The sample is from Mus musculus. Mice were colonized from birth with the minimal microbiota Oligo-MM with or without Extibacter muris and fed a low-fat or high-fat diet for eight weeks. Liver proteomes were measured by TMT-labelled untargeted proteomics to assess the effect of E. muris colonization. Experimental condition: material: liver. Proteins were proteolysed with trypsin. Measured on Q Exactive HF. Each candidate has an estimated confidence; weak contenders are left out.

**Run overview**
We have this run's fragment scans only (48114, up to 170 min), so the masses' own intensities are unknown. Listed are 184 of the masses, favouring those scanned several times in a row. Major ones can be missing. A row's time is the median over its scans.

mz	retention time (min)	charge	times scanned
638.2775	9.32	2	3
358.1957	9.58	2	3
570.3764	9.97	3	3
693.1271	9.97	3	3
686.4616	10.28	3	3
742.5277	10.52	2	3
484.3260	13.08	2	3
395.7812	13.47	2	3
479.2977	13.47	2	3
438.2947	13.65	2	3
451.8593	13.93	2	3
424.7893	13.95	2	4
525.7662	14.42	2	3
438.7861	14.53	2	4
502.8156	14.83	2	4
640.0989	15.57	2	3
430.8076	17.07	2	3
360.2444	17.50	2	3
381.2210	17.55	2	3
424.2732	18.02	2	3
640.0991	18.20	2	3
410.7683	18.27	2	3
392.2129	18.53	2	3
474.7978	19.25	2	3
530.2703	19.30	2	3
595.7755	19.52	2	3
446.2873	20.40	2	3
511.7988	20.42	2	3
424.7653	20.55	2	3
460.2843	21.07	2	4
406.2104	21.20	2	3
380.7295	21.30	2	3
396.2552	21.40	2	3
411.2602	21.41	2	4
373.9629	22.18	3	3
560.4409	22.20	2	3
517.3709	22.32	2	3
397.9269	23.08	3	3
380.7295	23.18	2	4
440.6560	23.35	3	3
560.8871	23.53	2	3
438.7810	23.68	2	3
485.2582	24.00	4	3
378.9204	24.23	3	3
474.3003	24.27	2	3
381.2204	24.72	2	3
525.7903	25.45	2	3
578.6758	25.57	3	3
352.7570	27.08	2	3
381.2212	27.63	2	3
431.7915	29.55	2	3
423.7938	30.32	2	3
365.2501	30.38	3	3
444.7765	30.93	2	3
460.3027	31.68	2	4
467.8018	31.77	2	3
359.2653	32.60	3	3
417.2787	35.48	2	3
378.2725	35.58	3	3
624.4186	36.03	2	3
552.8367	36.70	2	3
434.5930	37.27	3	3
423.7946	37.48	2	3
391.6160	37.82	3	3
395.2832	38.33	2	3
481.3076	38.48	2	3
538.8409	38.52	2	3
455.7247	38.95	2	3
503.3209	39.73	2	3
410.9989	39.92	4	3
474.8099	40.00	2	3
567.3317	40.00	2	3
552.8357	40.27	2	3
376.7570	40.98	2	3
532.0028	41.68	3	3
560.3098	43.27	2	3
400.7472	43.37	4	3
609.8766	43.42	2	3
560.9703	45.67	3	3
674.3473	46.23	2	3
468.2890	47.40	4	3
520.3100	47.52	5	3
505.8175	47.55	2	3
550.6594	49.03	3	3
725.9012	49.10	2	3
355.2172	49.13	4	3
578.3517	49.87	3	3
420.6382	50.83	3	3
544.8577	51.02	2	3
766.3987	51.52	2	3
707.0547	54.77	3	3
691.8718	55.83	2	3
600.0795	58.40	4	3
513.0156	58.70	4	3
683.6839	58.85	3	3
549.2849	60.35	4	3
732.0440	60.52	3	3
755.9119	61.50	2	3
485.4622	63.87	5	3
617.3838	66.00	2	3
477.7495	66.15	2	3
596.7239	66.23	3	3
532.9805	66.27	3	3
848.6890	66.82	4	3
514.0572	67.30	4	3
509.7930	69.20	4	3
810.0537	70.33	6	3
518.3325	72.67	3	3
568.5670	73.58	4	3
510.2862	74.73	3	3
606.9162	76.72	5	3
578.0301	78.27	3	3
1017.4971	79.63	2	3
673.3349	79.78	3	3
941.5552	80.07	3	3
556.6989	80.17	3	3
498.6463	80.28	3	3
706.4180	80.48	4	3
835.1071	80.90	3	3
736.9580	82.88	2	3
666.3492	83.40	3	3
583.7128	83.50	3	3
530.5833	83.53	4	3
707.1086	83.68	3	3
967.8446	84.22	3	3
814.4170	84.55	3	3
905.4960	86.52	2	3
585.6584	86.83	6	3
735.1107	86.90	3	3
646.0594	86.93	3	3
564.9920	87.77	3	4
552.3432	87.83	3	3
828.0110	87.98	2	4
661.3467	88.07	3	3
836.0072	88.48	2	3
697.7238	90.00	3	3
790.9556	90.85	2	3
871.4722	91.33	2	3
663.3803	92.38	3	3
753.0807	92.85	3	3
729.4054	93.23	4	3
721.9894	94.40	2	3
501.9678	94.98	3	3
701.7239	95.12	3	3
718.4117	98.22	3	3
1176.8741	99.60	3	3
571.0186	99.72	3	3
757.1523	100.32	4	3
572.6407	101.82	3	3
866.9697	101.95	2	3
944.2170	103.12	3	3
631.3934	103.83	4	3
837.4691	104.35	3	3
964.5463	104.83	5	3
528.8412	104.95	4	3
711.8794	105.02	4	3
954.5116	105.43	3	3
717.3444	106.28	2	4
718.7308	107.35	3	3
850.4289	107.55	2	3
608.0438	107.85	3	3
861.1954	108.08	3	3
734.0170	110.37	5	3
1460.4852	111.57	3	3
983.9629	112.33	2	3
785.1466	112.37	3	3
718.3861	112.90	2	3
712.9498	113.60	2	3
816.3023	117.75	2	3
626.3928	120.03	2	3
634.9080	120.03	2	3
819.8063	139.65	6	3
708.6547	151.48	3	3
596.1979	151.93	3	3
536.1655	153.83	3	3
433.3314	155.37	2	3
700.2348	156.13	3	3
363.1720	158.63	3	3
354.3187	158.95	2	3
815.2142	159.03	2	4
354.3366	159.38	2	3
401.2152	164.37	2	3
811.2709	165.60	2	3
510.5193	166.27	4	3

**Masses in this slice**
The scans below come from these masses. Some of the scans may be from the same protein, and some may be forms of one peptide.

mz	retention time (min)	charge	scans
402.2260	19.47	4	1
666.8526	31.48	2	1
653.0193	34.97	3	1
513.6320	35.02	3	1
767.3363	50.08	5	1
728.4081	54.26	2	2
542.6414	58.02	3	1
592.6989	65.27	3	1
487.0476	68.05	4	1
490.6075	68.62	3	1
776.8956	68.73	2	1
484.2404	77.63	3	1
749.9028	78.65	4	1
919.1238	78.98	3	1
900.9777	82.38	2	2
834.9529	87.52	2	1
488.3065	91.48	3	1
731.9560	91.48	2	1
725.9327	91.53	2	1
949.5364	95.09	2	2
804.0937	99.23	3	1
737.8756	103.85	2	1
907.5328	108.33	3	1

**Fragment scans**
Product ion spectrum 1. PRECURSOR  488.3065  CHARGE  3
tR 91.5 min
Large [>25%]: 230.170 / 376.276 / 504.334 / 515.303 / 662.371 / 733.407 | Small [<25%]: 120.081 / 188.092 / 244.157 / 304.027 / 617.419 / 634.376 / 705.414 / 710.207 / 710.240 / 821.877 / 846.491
Likeliest peptide: (tmt)-GLDFALLQK(tmt) (99%)
Source protein: Protein Red (Ik, Q9Z1M8)
Fragment annotation:
| m/z | ion |
|---|---|
| 120.081 | imm F |
| 230.170 | whole tag |
| 244.157 | y2-NH3++ |
| 376.276 | y1 |
| 504.334 | y2 |
| 515.303 | b3 |
| 617.419 | y3 |
| 634.376 | a4 |
| 662.371 | b4 |
| 705.414 | a5 |
| 733.407 | b5 |
| 846.491 | b6 |

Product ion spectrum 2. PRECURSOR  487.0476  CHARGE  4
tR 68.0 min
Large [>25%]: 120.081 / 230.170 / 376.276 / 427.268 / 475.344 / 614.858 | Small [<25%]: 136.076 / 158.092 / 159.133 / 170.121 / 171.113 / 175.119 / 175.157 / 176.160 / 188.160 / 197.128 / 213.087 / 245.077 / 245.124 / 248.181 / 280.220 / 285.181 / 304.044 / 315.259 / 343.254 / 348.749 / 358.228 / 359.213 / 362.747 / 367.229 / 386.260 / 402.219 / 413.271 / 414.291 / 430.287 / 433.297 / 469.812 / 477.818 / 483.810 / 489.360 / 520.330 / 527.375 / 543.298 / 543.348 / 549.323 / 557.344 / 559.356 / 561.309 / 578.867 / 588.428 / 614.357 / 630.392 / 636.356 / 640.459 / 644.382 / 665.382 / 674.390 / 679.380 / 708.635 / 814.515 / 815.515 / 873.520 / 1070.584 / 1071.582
Likeliest peptide: (tmt)-HK(tmt)ELFDELVK(tmt) (99%)
Source protein: Adenosine kinase (Adk, P55264)
Fragment annotation:
| m/z | ion |
|---|---|
| 120.081 | imm F |
| 230.170 | whole tag |
| 245.077 | int. DE |
| 285.181 | b3+++ |
| 362.747 | b2++ |
| 367.229 | b1 |
| 376.276 | y1 |
| 427.268 | b3++ |
| 475.344 | y2 |
| 483.810 | b4++ |
| 557.344 | b5++ |
| 588.428 | y3 |
| 614.858 | b6++ |
| 679.380 | b7++ |

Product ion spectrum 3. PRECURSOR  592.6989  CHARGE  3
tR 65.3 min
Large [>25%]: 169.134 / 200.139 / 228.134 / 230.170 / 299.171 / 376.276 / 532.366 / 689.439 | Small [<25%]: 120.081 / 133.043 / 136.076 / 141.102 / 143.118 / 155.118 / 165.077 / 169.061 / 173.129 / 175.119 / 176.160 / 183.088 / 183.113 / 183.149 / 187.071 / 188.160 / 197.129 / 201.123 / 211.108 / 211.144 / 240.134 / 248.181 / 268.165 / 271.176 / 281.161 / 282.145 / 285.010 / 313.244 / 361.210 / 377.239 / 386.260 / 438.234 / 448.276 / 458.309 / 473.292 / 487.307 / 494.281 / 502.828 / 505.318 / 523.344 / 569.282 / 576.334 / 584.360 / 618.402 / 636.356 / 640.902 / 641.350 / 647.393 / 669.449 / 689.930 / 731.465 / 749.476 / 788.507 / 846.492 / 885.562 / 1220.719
Likeliest peptide: none found

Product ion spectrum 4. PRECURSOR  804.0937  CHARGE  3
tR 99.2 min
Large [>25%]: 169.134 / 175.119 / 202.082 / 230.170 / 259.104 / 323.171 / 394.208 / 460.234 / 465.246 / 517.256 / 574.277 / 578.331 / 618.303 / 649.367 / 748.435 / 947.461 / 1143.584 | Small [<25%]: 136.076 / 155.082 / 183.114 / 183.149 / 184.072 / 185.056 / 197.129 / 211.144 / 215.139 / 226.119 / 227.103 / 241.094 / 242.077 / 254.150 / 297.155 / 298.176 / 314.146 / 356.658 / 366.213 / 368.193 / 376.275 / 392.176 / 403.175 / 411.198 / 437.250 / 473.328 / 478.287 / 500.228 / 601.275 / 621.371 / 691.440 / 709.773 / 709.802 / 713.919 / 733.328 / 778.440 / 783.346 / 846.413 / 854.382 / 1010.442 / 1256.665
Likeliest peptide: unknown

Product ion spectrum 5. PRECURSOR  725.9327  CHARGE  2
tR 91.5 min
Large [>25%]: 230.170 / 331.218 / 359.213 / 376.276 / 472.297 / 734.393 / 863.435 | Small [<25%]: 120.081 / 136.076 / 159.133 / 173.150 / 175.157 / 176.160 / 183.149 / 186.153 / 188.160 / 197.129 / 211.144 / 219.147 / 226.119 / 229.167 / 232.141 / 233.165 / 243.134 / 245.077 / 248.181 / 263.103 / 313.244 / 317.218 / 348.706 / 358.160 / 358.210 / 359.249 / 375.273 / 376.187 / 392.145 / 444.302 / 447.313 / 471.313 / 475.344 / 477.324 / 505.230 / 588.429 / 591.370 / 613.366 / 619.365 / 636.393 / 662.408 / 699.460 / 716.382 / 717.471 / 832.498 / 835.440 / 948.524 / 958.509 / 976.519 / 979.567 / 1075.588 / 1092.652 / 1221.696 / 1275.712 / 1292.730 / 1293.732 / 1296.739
Relative to scan 2, the neutral mass is about 494.31 Da lighter. Shared peaks include that scan's y1, y2 and y3.
Likeliest peptide: (tmt)-ELFDELVK(tmt) (99%)
Source protein: Adenosine kinase (Adk, P55264)
Fragment annotation:
| m/z | ion |
|---|---|
| 120.081 | imm F |
| 230.170 | whole tag |
| 243.134 | int. EL |
| 245.077 | int. DE |
| 263.103 | int. FD |
| 331.218 | a1 |
| 358.160 | int. DEL |
| 359.213 | b1 |
| 359.249 | y1-NH3 |
| 376.187 | int. LFD |
| 376.276 | y1 |
| 392.145 | int. FDE |
| 444.302 | a2 |
| 472.297 | b2 |
| 475.344 | y2 |
| 505.230 | int. LFDE |
| 588.429 | y3 |
| 591.370 | a3 |
| 619.365 | b3 |
| 699.460 | y4-H2O |
| 716.382 | b4-H2O |
| 717.471 | y4 |
| 734.393 | b4 |
| 832.498 | y5 |
| 835.440 | a5 |
| 863.435 | b5 |
| 948.524 | a6 |
| 958.509 | b6-H2O |
| 976.519 | b6 |
| 979.567 | y6 |
| 1075.588 | b7 |
| 1092.652 | y7 |

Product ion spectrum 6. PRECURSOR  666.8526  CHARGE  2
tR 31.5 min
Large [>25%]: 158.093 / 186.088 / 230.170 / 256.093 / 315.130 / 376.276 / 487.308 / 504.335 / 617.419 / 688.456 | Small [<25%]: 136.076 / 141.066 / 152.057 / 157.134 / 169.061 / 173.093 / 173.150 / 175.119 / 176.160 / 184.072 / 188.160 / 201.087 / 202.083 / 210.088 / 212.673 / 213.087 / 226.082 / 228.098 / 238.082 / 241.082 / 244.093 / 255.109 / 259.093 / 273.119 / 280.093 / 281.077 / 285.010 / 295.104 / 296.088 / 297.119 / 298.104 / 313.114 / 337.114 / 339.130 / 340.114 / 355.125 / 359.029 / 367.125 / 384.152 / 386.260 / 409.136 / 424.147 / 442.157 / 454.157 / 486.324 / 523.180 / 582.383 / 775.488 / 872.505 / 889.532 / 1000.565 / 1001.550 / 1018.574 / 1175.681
Likeliest peptide: NAEENSAIQK(tmt) (99%)
Source protein: Mannose-binding protein C (Mbl2, P41317)
Fragment annotation:
| m/z | ion |
|---|---|
| 158.093 | a2 |
| 169.061 | b2-NH3 |
| 173.093 | int. AE-CO |
| 184.072 | int. NS-H2O |
| 186.088 | b2 |
| 201.087 | int. AE |
| 202.083 | int. NS |
| 226.082 | int. EN-H2O |
| 230.170 | whole tag |
| 241.082 | int. EE-H2O |
| 244.093 | int. EN |
| 255.109 | int. NSA-H2O |
| 259.093 | int. EE |
| 273.119 | int. NSA |
| 297.119 | b3-H2O |
| 298.104 | b3-NH3 |
| 315.130 | b3 |
| 376.276 | y1 |
| 486.324 | y2-H2O |
| 487.308 | y2-NH3 |
| 504.335 | y2 |
| 617.419 | y3 |
| 688.456 | y4 |
| 775.488 | y5 |
| 872.505 | y6-NH3 |
| 889.532 | y6 |
| 1000.565 | y7-H2O |
| 1001.550 | y7-NH3 |
| 1018.574 | y7 |

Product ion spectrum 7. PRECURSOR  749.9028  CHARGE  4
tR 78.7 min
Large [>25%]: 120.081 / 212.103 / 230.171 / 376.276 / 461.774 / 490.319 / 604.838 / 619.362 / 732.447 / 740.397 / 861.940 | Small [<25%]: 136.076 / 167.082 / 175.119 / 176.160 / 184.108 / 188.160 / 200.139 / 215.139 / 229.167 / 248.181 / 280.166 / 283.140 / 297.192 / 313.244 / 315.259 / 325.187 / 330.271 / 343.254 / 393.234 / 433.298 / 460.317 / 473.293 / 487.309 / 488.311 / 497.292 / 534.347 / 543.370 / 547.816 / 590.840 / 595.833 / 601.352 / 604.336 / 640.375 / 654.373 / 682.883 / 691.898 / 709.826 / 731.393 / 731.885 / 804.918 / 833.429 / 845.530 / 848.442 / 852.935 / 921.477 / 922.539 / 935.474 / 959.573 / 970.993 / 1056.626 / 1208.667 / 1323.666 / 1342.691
Likeliest peptide: (tmt)-YGK(tmt)DATNVGDEGGFAPNILENK(tmt) (99%)
Source protein: Alpha-enolase (Eno1, P17182)
Fragment annotation:
| m/z | ion |
|---|---|
| 120.081 | imm F |
| 136.076 | imm Y |
| 184.108 | int. PN-CO |
| 212.103 | int. PN |
| 230.171 | whole tag |
| 283.140 | int. APN |
| 325.187 | int. PNI |
| 376.276 | y1 |
| 393.234 | b1 |
| 461.774 | b4++ |
| 473.293 | y2-NH3 |
| 490.319 | y2 |
| 497.292 | b5++ |
| 547.816 | b6++ |
| 595.833 | b7-H2O++ |
| 601.352 | y3-H2O |
| 604.838 | b7++ |
| 619.362 | y3 |
| 654.373 | b8++ |
| 682.883 | b9++ |
| 731.393 | b10-H2O++ |
| 731.885 | b10-NH3++ |
| 732.447 | y4 |
| 740.397 | b10++ |
| 804.918 | b11++ |
| 833.429 | b12++ |
| 845.530 | y5 |
| 852.935 | b13-H2O++ |
| 861.940 | b13++ |
| 922.539 | b4 |
| 935.474 | b14++ |
| 959.573 | y6 |
| 970.993 | b15++ |
| 1056.626 | y7 |
| 1208.667 | b7 |

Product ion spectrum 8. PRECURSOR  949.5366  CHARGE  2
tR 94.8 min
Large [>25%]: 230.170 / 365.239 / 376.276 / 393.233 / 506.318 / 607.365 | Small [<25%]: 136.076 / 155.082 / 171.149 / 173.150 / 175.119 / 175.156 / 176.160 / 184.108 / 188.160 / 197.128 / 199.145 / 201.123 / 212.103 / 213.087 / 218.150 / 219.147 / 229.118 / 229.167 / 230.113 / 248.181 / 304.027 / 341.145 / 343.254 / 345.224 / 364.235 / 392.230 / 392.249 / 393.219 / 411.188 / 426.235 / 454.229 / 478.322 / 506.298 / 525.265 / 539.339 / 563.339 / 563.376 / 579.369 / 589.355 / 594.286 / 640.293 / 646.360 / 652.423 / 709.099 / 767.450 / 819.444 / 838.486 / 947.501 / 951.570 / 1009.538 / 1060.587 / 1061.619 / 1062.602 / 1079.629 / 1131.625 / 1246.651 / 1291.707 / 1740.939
Likeliest peptide: (tmt)-YITPDQLADLYK(tmt) (99%)
Source protein: Alpha-enolase (Eno1, P17182)
Fragment annotation:
| m/z | ion |
|---|---|
| 136.076 | imm Y |
| 201.123 | int. DL-CO |
| 213.087 | int. PD |
| 229.118 | int. DL |
| 230.170 | whole tag |
| 341.145 | int. PDQ |
| 365.239 | a1 |
| 376.276 | y1 |
| 393.233 | b1 |
| 454.229 | int. PDQL |
| 478.322 | a2 |
| 506.318 | b2 |
| 525.265 | int. PDQLA |
| 539.339 | y2 |
| 579.369 | a3 |
| 589.355 | b3-H2O |
| 607.365 | b3 |
| 640.293 | int. PDQLAD |
| 646.360 | y9++ |
| 652.423 | y3 |
| 767.450 | y4 |
| 819.444 | b5 |
| 838.486 | y5 |
| 947.501 | b6 |
| 951.570 | y6 |
| 1060.587 | b7 |
| 1061.619 | y7-H2O |
| 1062.602 | y7-NH3 |
| 1079.629 | y7 |
| 1131.625 | b8 |
| 1246.651 | b9 |
| 1291.707 | y9 |

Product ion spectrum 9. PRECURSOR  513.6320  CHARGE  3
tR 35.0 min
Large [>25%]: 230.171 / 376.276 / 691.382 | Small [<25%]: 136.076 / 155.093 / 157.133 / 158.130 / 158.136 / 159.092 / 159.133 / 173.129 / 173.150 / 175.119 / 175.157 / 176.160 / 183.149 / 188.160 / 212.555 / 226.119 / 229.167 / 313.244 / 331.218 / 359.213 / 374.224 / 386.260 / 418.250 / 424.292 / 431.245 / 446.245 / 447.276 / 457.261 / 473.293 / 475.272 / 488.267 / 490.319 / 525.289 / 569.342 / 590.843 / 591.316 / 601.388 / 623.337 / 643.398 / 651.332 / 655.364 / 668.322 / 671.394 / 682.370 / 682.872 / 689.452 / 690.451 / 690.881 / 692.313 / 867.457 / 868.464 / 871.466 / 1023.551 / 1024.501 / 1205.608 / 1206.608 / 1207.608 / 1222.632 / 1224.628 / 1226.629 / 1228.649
Likeliest peptide: (tmt)-ESMDK(tmt)NK(tmt) (98%)
Source protein: Isocitrate dehydrogenase [NAD] subunit alpha, mitochondrial (Idh3a, Q9D6R2)
Fragment annotation:
| m/z | ion |
|---|---|
| 230.171 | whole tag |
| 331.218 | a1 |
| 359.213 | b1 |
| 376.276 | y1 |
| 418.250 | a2 |
| 424.292 | y3++ |
| 446.245 | b2 |
| 473.293 | y2-NH3 |
| 490.319 | y2 |
| 525.289 | b5++ |
| 590.843 | y6++ |
| 692.313 | b4 |

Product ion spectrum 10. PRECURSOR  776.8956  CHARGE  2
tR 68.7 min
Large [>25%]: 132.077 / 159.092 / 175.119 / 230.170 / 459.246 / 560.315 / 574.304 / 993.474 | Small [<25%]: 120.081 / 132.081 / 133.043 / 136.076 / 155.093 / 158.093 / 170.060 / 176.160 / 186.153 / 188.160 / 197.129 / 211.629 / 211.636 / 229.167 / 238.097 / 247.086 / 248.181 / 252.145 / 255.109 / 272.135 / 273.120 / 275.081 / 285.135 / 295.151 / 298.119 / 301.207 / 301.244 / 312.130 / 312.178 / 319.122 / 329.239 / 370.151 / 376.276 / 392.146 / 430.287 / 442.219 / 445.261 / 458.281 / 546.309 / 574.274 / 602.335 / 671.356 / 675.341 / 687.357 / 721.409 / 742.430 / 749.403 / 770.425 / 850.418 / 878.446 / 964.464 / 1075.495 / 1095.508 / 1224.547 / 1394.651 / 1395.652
Likeliest peptide: (tmt)-VEGSFEDLTGNR (99%)
Source protein: Mannose-binding protein C (Mbl2, P41317)
Fragment annotation:
| m/z | ion |
|---|---|
| 120.081 | imm F |
| 158.093 | y1-NH3 |
| 175.119 | y1 |
| 230.170 | whole tag |
| 255.109 | int. TGN-H2O |
| 272.135 | y2-NH3 |
| 273.120 | int. TGN |
| 301.244 | a1 |
| 329.239 | b1 |
| 392.146 | int. FED |
| 430.287 | a2 |
| 458.281 | b2 |
| 560.315 | y5 |
| 602.335 | b4 |
| 675.341 | y6 |
| 721.409 | a5 |
| 749.403 | b5 |
| 878.446 | b6 |
| 993.474 | b7 |
| 1095.508 | y10 |
| 1224.547 | y11 |

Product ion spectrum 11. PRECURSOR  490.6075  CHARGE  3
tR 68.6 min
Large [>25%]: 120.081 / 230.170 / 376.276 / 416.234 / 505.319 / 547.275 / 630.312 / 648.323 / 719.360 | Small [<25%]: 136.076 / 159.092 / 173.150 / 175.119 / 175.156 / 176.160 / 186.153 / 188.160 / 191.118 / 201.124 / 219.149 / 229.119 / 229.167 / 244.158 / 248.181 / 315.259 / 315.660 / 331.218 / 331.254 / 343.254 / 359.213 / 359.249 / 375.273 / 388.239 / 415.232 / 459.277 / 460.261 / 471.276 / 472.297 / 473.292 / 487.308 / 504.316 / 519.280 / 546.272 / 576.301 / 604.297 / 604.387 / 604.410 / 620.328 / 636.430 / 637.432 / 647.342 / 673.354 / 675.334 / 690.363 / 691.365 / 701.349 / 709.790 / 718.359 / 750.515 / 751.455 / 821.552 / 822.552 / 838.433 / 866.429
Likeliest peptide: (tmt)-EGMTAFVEK(tmt) (99%)
Source protein: Enoyl-CoA hydratase, mitochondrial (Echs1, Q8BH95)
Fragment annotation:
| m/z | ion |
|---|---|
| 120.081 | imm F |
| 201.124 | int. VE-CO |
| 229.119 | int. VE |
| 230.170 | whole tag |
| 244.158 | y2-H2O++ |
| 331.218 | a1 |
| 359.213 | b1 |
| 359.249 | y1-NH3 |
| 376.276 | y1 |
| 388.239 | a2 |
| 416.234 | b2 |
| 487.308 | y2-H2O |
| 505.319 | y2 |
| 519.280 | a3 |
| 547.275 | b3 |
| 604.387 | y3 |
| 620.328 | a4 |
| 630.312 | b4-H2O |
| 648.323 | b4 |
| 691.365 | a5 |
| 701.349 | b5-H2O |
| 719.360 | b5 |
| 751.455 | y4 |
| 838.433 | a6 |
| 866.429 | b6 |

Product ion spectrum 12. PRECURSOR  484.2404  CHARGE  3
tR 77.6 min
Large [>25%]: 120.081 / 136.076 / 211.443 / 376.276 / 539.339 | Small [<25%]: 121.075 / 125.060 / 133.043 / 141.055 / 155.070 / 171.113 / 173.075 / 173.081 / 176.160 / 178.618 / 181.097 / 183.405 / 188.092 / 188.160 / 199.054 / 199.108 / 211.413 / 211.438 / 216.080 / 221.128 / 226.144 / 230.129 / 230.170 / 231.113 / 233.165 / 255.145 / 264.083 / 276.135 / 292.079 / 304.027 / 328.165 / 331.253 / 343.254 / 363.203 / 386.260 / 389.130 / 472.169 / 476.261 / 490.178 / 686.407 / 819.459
Likeliest peptide: C(cam)MPTFQFYK(tmt) (99%)
Source protein: Thioredoxin (Txn, P10639)
Fragment annotation:
| m/z | ion |
|---|---|
| 120.081 | imm F |
| 133.043 | a1 |
| 136.076 | imm Y |
| 171.113 | int. PT-CO |
| 181.097 | int. PT-H2O |
| 199.108 | int. PT |
| 230.170 | whole tag |
| 264.083 | a2 |
| 276.135 | int. FQ |
| 292.079 | b2 |
| 376.276 | y1 |
| 389.130 | b3 |
| 472.169 | b4-H2O |
| 490.178 | b4 |
| 539.339 | y2 |
| 686.407 | y3 |

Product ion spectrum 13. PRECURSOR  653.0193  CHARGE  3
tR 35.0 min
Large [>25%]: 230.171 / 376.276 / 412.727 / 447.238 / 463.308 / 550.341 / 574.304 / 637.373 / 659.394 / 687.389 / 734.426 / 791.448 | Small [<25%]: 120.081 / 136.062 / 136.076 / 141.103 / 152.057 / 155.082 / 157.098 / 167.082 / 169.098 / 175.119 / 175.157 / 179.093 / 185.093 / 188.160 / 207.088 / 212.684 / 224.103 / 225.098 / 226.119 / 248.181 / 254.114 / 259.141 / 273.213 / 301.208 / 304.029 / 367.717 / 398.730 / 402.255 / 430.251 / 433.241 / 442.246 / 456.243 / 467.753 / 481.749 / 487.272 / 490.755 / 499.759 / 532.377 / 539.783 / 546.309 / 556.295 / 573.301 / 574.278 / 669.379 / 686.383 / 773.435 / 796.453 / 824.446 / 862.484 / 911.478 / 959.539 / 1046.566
Likeliest peptide: (tmt)-AEGSLHSSPAGPSSSK(tmt) (99%)
Source protein: Zinc finger CCCH domain-containing protein 4 (Zc3h4, Q6ZPZ3)
Fragment annotation:
| m/z | ion |
|---|---|
| 141.103 | int. PA-CO |
| 155.082 | int. GP |
| 157.098 | int. SP-CO |
| 167.082 | int. SP-H2O |
| 169.098 | int. PA |
| 185.093 | int. SP |
| 207.088 | int. HS-H2O |
| 225.098 | int. HS |
| 226.119 | int. PAG |
| 230.171 | whole tag |
| 273.213 | a1 |
| 301.208 | b1 |
| 367.717 | y5++ |
| 376.276 | y1 |
| 402.255 | a2 |
| 412.727 | b6++ |
| 430.251 | b2 |
| 447.238 | b7-H2O++ |
| 456.243 | b7++ |
| 463.308 | y2 |
| 487.272 | b3 |
| 490.755 | b8-H2O++ |
| 499.759 | b8++ |
| 546.309 | a4 |
| 550.341 | y3 |
| 556.295 | b4-H2O |
| 574.304 | b4 |
| 637.373 | y4 |
| 659.394 | a5 |
| 669.379 | b5-H2O |
| 687.389 | b5 |
| 734.426 | y5 |
| 773.435 | y6-H2O |
| 791.448 | y6 |
| 796.453 | a6 |
| 824.446 | b6 |
| 862.484 | y7 |
| 911.478 | b7 |
| 959.539 | y8 |
| 1046.566 | y9 |

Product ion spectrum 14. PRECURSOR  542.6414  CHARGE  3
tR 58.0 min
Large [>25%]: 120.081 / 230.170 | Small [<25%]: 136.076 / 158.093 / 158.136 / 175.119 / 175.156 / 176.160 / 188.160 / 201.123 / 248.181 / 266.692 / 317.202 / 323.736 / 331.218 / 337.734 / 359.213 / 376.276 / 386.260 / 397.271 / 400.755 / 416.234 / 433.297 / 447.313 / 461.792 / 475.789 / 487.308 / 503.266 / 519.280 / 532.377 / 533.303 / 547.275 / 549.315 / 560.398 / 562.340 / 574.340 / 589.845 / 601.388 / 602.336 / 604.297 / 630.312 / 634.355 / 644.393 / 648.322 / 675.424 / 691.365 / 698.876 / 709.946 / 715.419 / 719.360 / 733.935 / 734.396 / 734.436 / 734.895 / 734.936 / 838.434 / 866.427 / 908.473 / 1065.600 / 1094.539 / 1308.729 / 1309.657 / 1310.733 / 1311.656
Relative to scan 11, the neutral mass is about 156.10 Da heavier. Shared peaks include scan 11's b1, b2, b3, b4, b5 and b6. Moved by the same mass: that scan's y1 to 532.377 (y2 here).
Likeliest peptide: (tmt)-EGMTAFVEK(tmt)R (99%)
Source protein: Enoyl-CoA hydratase, mitochondrial (Echs1, Q8BH95)
Fragment annotation:
| m/z | ion |
|---|---|
| 120.081 | imm F |
| 158.093 | y1-NH3 |
| 175.119 | y1 |
| 230.170 | whole tag |
| 266.692 | y2++ |
| 359.213 | b1 |
| 416.234 | b2 |
| 519.280 | a3 |
| 532.377 | y2 |
| 547.275 | b3 |
| 630.312 | b4-H2O |
| 634.355 | y9++ |
| 644.393 | y3-NH3 |
| 648.322 | b4 |
| 691.365 | a5 |
| 719.360 | b5 |
| 838.434 | a6 |
| 866.427 | b6 |
| 1094.539 | b8 |

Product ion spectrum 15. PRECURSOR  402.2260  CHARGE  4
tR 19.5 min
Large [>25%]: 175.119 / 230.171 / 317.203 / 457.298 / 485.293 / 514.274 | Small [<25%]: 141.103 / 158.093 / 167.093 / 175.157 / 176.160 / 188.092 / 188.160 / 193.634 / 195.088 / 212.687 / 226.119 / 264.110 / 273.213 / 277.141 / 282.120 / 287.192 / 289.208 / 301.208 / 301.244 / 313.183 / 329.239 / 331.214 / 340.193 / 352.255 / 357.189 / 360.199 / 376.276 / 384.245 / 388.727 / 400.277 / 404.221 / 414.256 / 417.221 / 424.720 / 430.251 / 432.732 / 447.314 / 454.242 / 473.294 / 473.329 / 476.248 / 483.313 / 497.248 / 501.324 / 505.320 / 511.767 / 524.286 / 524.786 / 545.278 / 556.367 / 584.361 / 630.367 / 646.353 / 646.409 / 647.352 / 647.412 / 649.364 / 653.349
Likeliest peptide: (tmt)-SPAVASGHRPGAGGR (99%)
Source protein: Intracellular hyaluronan-binding protein 4 (Habp4, Q9JKS5)
Fragment annotation:
| m/z | ion |
|---|---|
| 158.093 | y1-NH3 |
| 167.093 | int. GH-CO |
| 175.119 | y1 |
| 195.088 | int. GH |
| 226.119 | int. PGA |
| 230.171 | whole tag |
| 264.110 | int. SGH-H2O |
| 282.120 | int. SGH |
| 289.208 | a1 |
| 317.203 | b1 |
| 360.199 | y4 |
| 404.221 | y8++ |
| 414.256 | b2 |
| 417.221 | y5 |
| 432.732 | y9++ |
| 457.298 | a3 |
| 476.248 | y10++ |
| 485.293 | b3 |
| 497.248 | y6-NH3 |
| 511.767 | y11++ |
| 514.274 | y6 |
| 556.367 | a4 |
| 584.361 | b4 |
| 653.349 | y7-NH3 |

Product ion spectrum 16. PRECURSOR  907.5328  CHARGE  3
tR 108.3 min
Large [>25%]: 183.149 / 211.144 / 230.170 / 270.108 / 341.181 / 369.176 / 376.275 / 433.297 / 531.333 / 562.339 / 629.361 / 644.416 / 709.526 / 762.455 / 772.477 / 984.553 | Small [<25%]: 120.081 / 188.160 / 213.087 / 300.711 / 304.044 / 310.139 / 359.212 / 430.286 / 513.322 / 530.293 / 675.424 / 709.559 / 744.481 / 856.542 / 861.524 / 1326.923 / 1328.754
Likeliest peptide: (tmt)-SLTIQPDPIVVPGDVVVSLEGK(tmt) (99%)
Source protein: Ganglioside GM2 activator (Gm2a, Q60648)
Fragment annotation:
| m/z | ion |
|---|---|
| 183.149 | int. PI-CO |
| 211.144 | int. PI |
| 213.087 | int. PD |
| 230.170 | whole tag |
| 270.108 | int. PGD |
| 310.139 | int. PDP |
| 369.176 | int. VPGD |
| 376.275 | y1 |
| 430.286 | b2 |
| 433.297 | y2 |
| 513.322 | b3-H2O |
| 531.333 | b3 |
| 562.339 | y3 |
| 644.416 | b4 |
| 675.424 | y4 |
| 744.481 | a5 |
| 762.455 | y5 |
| 772.477 | b5 |
| 861.524 | y6 |
| 984.553 | b7 |
| 1328.754 | y11 |

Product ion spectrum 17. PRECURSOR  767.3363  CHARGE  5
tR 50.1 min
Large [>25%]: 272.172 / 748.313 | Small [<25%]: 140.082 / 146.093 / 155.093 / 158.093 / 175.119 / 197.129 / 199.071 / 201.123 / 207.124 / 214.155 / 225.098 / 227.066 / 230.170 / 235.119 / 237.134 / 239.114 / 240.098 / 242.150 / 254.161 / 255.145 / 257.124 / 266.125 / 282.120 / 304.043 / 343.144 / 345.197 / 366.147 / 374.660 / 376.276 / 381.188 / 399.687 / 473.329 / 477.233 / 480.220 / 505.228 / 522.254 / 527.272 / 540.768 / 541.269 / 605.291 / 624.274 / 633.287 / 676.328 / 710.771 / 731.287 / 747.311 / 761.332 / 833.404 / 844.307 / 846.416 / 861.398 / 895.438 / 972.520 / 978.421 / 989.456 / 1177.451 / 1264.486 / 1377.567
Likeliest peptide: (tmt)-DC(cam)QDIQQLDSEENDHQLSGDDEHGSHVQDPR (90%)
Source protein: Asialoglycoprotein receptor 2 (Asgr2, P24721)
Fragment annotation:
| m/z | ion |
|---|---|
| 158.093 | y1-NH3 |
| 175.119 | y1 |
| 201.123 | int. LS |
| 214.155 | int. IQ-CO |
| 225.098 | int. SH |
| 230.170 | whole tag |
| 237.134 | int. HV |
| 242.150 | int. IQ |
| 254.161 | y2-H2O |
| 255.145 | y2-NH3 |
| 257.124 | int. QQ |
| 266.125 | int. HQ |
| 272.172 | y2 |
| 282.120 | int. HGS |
| 345.197 | b1 |
| 381.188 | int. GSHV |
| 477.233 | a2 |
| 480.220 | int. HVQD |
| 505.228 | b2 |
| 605.291 | a3 |
| 633.287 | b3 |
| 731.287 | b4-NH3 |
| 748.313 | b4 |
| 833.404 | a5 |
| 861.398 | b5 |
| 895.438 | y8 |
| 989.456 | b6 |

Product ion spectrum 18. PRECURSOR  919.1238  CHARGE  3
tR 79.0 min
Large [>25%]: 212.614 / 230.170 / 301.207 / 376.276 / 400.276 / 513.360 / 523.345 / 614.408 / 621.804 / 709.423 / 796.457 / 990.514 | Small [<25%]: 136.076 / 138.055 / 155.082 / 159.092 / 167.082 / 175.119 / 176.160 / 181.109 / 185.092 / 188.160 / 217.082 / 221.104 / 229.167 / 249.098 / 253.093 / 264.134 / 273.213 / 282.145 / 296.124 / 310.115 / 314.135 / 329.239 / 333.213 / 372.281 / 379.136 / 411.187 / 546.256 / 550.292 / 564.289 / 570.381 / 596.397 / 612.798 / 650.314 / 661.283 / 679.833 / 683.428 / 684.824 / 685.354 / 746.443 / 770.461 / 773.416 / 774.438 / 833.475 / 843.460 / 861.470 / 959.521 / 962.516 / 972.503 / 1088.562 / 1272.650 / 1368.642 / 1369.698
Likeliest peptide: (tmt)-AVLTC(cam)SEHDGSPPSEYSWFK(tmt) (99%)
Source protein: Junctional adhesion molecule A (F11r, O88792)
Fragment annotation:
| m/z | ion |
|---|---|
| 136.076 | imm Y |
| 159.092 | imm W |
| 167.082 | int. SP-H2O |
| 185.092 | int. SP |
| 217.082 | int. SE |
| 230.170 | whole tag |
| 253.093 | int. HD |
| 264.134 | int. SPP-H2O |
| 273.213 | a1 |
| 282.145 | int. SPP |
| 296.124 | int. PSE-H2O |
| 301.207 | b1 |
| 310.115 | int. HDG |
| 314.135 | int. PSE |
| 372.281 | a2 |
| 376.276 | y1 |
| 400.276 | b2 |
| 411.187 | int. PPSE |
| 513.360 | b3 |
| 523.345 | y2 |
| 564.289 | b8++ |
| 596.397 | b4-H2O |
| 612.798 | b9-H2O++ |
| 614.408 | b4 |
| 621.804 | b9++ |
| 650.314 | b10++ |
| 661.283 | int. PPSEYS |
| 684.824 | b11-H2O++ |
| 685.354 | y9++ |
| 709.423 | y3 |
| 746.443 | a5 |
| 774.438 | b5 |
| 796.457 | y4 |
| 833.475 | a6 |
| 843.460 | b6-H2O |
| 861.470 | b6 |
| 959.521 | y5 |
| 962.516 | a7 |
| 972.503 | b7-H2O |
| 990.514 | b7 |
| 1088.562 | y6 |
| 1272.650 | y8 |
| 1368.642 | b11-H2O |
| 1369.698 | y9 |

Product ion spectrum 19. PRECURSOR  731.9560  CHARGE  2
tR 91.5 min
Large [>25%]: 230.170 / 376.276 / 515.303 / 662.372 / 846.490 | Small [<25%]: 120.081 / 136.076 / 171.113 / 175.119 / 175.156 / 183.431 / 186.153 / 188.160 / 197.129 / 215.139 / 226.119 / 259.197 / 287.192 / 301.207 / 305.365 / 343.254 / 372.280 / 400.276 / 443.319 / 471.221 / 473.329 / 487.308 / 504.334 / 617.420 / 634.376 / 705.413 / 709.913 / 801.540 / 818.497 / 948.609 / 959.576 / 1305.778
Same neutral mass as scan 1, in a different charge state and at about the same time. Shared peaks include that scan's b3, b4, b6, y1, y2 and y3.
Likeliest peptide: (tmt)-GLDFALLQK(tmt) (99%)
Source protein: Protein Red (Ik, Q9Z1M8)
Fragment annotation:
| m/z | ion |
|---|---|
| 120.081 | imm F |
| 230.170 | whole tag |
| 259.197 | a1 |
| 287.192 | b1 |
| 372.280 | a2 |
| 376.276 | y1 |
| 400.276 | b2 |
| 487.308 | a3 |
| 504.334 | y2 |
| 515.303 | b3 |
| 617.420 | y3 |
| 634.376 | a4 |
| 662.372 | b4 |
| 801.540 | y5 |
| 818.497 | a6 |
| 846.490 | b6 |
| 948.609 | y6 |
| 959.576 | b7 |

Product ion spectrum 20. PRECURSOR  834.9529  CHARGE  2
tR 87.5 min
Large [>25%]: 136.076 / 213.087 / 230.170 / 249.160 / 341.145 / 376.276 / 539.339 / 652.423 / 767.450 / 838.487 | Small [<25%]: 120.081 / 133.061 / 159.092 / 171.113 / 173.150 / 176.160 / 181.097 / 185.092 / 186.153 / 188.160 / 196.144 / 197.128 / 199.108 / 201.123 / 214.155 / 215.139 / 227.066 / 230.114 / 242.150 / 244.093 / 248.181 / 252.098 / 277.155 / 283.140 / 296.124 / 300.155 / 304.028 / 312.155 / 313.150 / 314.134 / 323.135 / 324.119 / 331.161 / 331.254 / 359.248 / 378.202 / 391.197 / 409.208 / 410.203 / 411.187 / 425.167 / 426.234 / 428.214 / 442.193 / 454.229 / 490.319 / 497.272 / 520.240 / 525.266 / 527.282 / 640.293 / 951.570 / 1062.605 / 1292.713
Compared with scan 8, this peptide measures about 229.17 Da lighter. The peaks in common include scan 8's y1, y2, y3, y4, y5 and y6. Shifted by that mass: scan 8's b2 to 277.155, b3 to 378.202.
Likeliest peptide: YITPDQLADLYK(tmt) (99%)
Source protein: Alpha-enolase (Eno1, P17182)
Fragment annotation:
| m/z | ion |
|---|---|
| 136.076 | imm Y |
| 171.113 | int. TP-CO |
| 181.097 | int. TP-H2O |
| 185.092 | int. PD-CO |
| 197.128 | int. IT-H2O |
| 199.108 | int. TP |
| 213.087 | int. PD |
| 214.155 | int. QL-CO |
| 215.139 | int. IT |
| 230.170 | whole tag |
| 242.150 | int. QL |
| 244.093 | int. DQ |
| 249.160 | a2 |
| 277.155 | b2 |
| 296.124 | int. TPD-H2O |
| 300.155 | int. LAD |
| 314.134 | int. TPD |
| 341.145 | int. PDQ |
| 359.248 | y1-NH3 |
| 376.276 | y1 |
| 378.202 | b3 |
| 428.214 | int. DQLA |
| 442.193 | int. TPDQ |
| 454.229 | int. PDQL |
| 525.266 | int. PDQLA |
| 539.339 | y2 |
| 640.293 | int. PDQLAD |
| 652.423 | y3 |
| 767.450 | y4 |
| 838.487 | y5 |
| 951.570 | y6 |
| 1062.605 | y7-NH3 |

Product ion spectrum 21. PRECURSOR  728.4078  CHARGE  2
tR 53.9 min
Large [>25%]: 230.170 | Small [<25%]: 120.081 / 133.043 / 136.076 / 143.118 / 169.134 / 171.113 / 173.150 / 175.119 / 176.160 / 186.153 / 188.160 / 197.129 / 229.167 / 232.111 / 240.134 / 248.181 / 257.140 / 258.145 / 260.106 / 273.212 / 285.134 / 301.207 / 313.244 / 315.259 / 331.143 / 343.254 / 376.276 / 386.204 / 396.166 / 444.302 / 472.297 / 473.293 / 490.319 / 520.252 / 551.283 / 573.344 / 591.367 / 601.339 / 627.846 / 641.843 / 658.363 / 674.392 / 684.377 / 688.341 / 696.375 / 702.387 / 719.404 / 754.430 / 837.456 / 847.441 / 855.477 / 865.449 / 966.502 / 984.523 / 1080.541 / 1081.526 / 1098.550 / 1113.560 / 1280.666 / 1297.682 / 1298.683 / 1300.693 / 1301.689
Likeliest peptide: (tmt)-LEETYTNK(tmt) (99%)
Source protein: Hydroxymethylglutaryl-CoA synthase, mitochondrial (Hmgcs2, P54869)
Fragment annotation:
| m/z | ion |
|---|---|
| 136.076 | imm Y |
| 230.170 | whole tag |
| 315.259 | a1 |
| 343.254 | b1 |
| 376.276 | y1 |
| 444.302 | a2 |
| 472.297 | b2 |
| 473.293 | y2-NH3 |
| 490.319 | y2 |
| 573.344 | a3 |
| 591.367 | y3 |
| 601.339 | b3 |
| 674.392 | a4 |
| 684.377 | b4-H2O |
| 702.387 | b4 |
| 719.404 | precursor-H2O++ |
| 754.430 | y4 |
| 837.456 | a5 |
| 847.441 | b5-H2O |
| 855.477 | y5 |
| 865.449 | b5 |
| 966.502 | b6 |
| 984.523 | y6 |
| 1080.541 | b7 |
| 1113.560 | y7 |

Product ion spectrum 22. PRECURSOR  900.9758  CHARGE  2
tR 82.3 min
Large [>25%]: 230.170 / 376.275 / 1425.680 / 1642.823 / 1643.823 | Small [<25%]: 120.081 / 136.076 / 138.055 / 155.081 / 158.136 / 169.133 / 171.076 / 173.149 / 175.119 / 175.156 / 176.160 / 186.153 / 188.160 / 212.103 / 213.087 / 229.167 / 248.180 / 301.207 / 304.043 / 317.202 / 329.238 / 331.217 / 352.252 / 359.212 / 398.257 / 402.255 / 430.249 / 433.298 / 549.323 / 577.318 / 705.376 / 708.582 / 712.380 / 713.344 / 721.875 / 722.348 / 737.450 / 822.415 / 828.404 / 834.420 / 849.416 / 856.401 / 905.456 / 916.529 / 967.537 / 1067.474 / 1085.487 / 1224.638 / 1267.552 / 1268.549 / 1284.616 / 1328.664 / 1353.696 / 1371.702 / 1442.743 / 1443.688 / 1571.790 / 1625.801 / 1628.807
Likeliest peptide: (tmt)-EAFQEALAAAGDK(tmt) plus a sodium ion in place of a proton (+21.982 Da), site not determined (90%)
Source protein: Thioredoxin (Txn, P10639)
Fragment annotation:
| m/z | ion |
|---|---|
| 120.081 | imm F |
| 230.170 | whole tag |
| 331.217 | a1 |
| 359.212 | b1 |
| 376.275 | y1 |
| 402.255 | a2 |
| 430.249 | b2 |
| 549.323 | a3 |
| 577.318 | b3 |
| 705.376 | b4 |
| 712.380 | y5 |
| 721.875 | y12++ |
| 834.420 | b5 |
| 905.456 | b6 |
| 967.537 | y8 |
| 1224.638 | y10 |
| 1353.696 | y11-H2O |
| 1371.702 | y11 |
| 1425.680 | b12 |
| 1442.743 | y12 |

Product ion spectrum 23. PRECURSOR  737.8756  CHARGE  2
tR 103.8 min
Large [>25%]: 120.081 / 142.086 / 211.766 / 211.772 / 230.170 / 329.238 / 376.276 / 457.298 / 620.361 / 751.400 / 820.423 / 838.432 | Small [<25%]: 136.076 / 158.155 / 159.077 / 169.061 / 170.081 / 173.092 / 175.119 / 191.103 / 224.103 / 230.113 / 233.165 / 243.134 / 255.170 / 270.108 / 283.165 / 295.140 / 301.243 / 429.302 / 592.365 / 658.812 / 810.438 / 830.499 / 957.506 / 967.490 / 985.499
Likeliest peptide: (tmt)-VQYMSFLEGTA (99%)
Source protein: Acireductone dioxygenase (Adi1, Q99JT9)
Fragment annotation:
| m/z | ion |
|---|---|
| 120.081 | imm F |
| 136.076 | imm Y |
| 159.077 | int. GT |
| 173.092 | y2-H2O |
| 191.103 | y2 |
| 230.113 | y3-H2O |
| 230.170 | whole tag |
| 243.134 | int. LE |
| 301.243 | a1 |
| 329.238 | b1 |
| 429.302 | a2 |
| 457.298 | b2 |
| 592.365 | a3 |
| 620.361 | b3 |
| 751.400 | b4 |
| 810.438 | a5 |
| 820.423 | b5-H2O |
| 838.432 | b5 |
| 957.506 | a6 |
| 967.490 | b6-H2O |
| 985.499 | b6 |

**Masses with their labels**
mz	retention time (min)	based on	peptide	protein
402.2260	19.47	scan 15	(tmt)-SPAVASGHRPGAGGR	Habp4
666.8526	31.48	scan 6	NAEENSAIQK(tmt)	Mbl2
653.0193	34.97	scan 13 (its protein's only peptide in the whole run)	(tmt)-AEGSLHSSPAGPSSSK(tmt)	Zc3h4 (rests on one peptide)
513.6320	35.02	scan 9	(tmt)-ESMDK(tmt)NK(tmt)	Idh3a
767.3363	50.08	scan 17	(tmt)-DC(cam)QDIQQLDSEENDHQLSGDDEHGSHVQDPR	Asgr2
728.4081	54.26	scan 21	(tmt)-LEETYTNK(tmt)	Hmgcs2
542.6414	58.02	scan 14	(tmt)-EGMTAFVEK(tmt)R	Echs1
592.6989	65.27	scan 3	not assigned	-
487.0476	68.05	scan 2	(tmt)-HK(tmt)ELFDELVK(tmt)	Adk
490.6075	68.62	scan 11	(tmt)-EGMTAFVEK(tmt)	Echs1
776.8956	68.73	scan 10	(tmt)-VEGSFEDLTGNR	Mbl2
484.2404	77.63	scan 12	C(cam)MPTFQFYK(tmt)	Txn
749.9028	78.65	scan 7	(tmt)-YGK(tmt)DATNVGDEGGFAPNILENK(tmt)	Eno1
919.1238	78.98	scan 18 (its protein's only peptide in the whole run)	(tmt)-AVLTC(cam)SEHDGSPPSEYSWFK(tmt)	F11r (rests on one peptide)
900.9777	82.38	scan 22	(tmt)-EAFQEALAAAGDK(tmt) with a sodium ion in place of a proton (+21.982 Da); the site is not settled	Txn
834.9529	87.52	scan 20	YITPDQLADLYK(tmt)	Eno1
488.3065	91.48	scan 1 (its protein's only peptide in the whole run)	(tmt)-GLDFALLQK(tmt)	Ik (rests on one peptide)
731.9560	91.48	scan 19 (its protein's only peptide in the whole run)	(tmt)-GLDFALLQK(tmt)	Ik (rests on one peptide)
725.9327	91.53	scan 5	(tmt)-ELFDELVK(tmt)	Adk
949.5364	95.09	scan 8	(tmt)-YITPDQLADLYK(tmt)	Eno1
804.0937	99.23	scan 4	not assigned	-
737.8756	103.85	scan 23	(tmt)-VQYMSFLEGTA	Adi1
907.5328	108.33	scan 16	(tmt)-SLTIQPDPIVVPGDVVVSLEGK(tmt)	Gm2a

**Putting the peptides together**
- Scans 2 and 5: 2 peptides of Adenosine kinase (Adk, P55264). These scans cover residues 61-70 of its 361 residues.
- Scans 6 and 10: 2 peptides of Mannose-binding protein C (Mbl2, P41317). These scans cover residues 163-172 and 187-198 of its 244 residues.
- Scans 7, 8 and 20: 2 peptides of Alpha-enolase (Eno1, P17182). These scans cover residues 200-221 and 270-281 of its 434 residues.
- Scans 11 and 14: 2 peptides of Enoyl-CoA hydratase, mitochondrial (Echs1, Q8BH95). These scans cover residues 274-283 of its 290 residues.
- Scans 12 and 22: 2 peptides of Thioredoxin (Txn, P10639). These scans cover residues 9-21 and 73-81 of its 105 residues.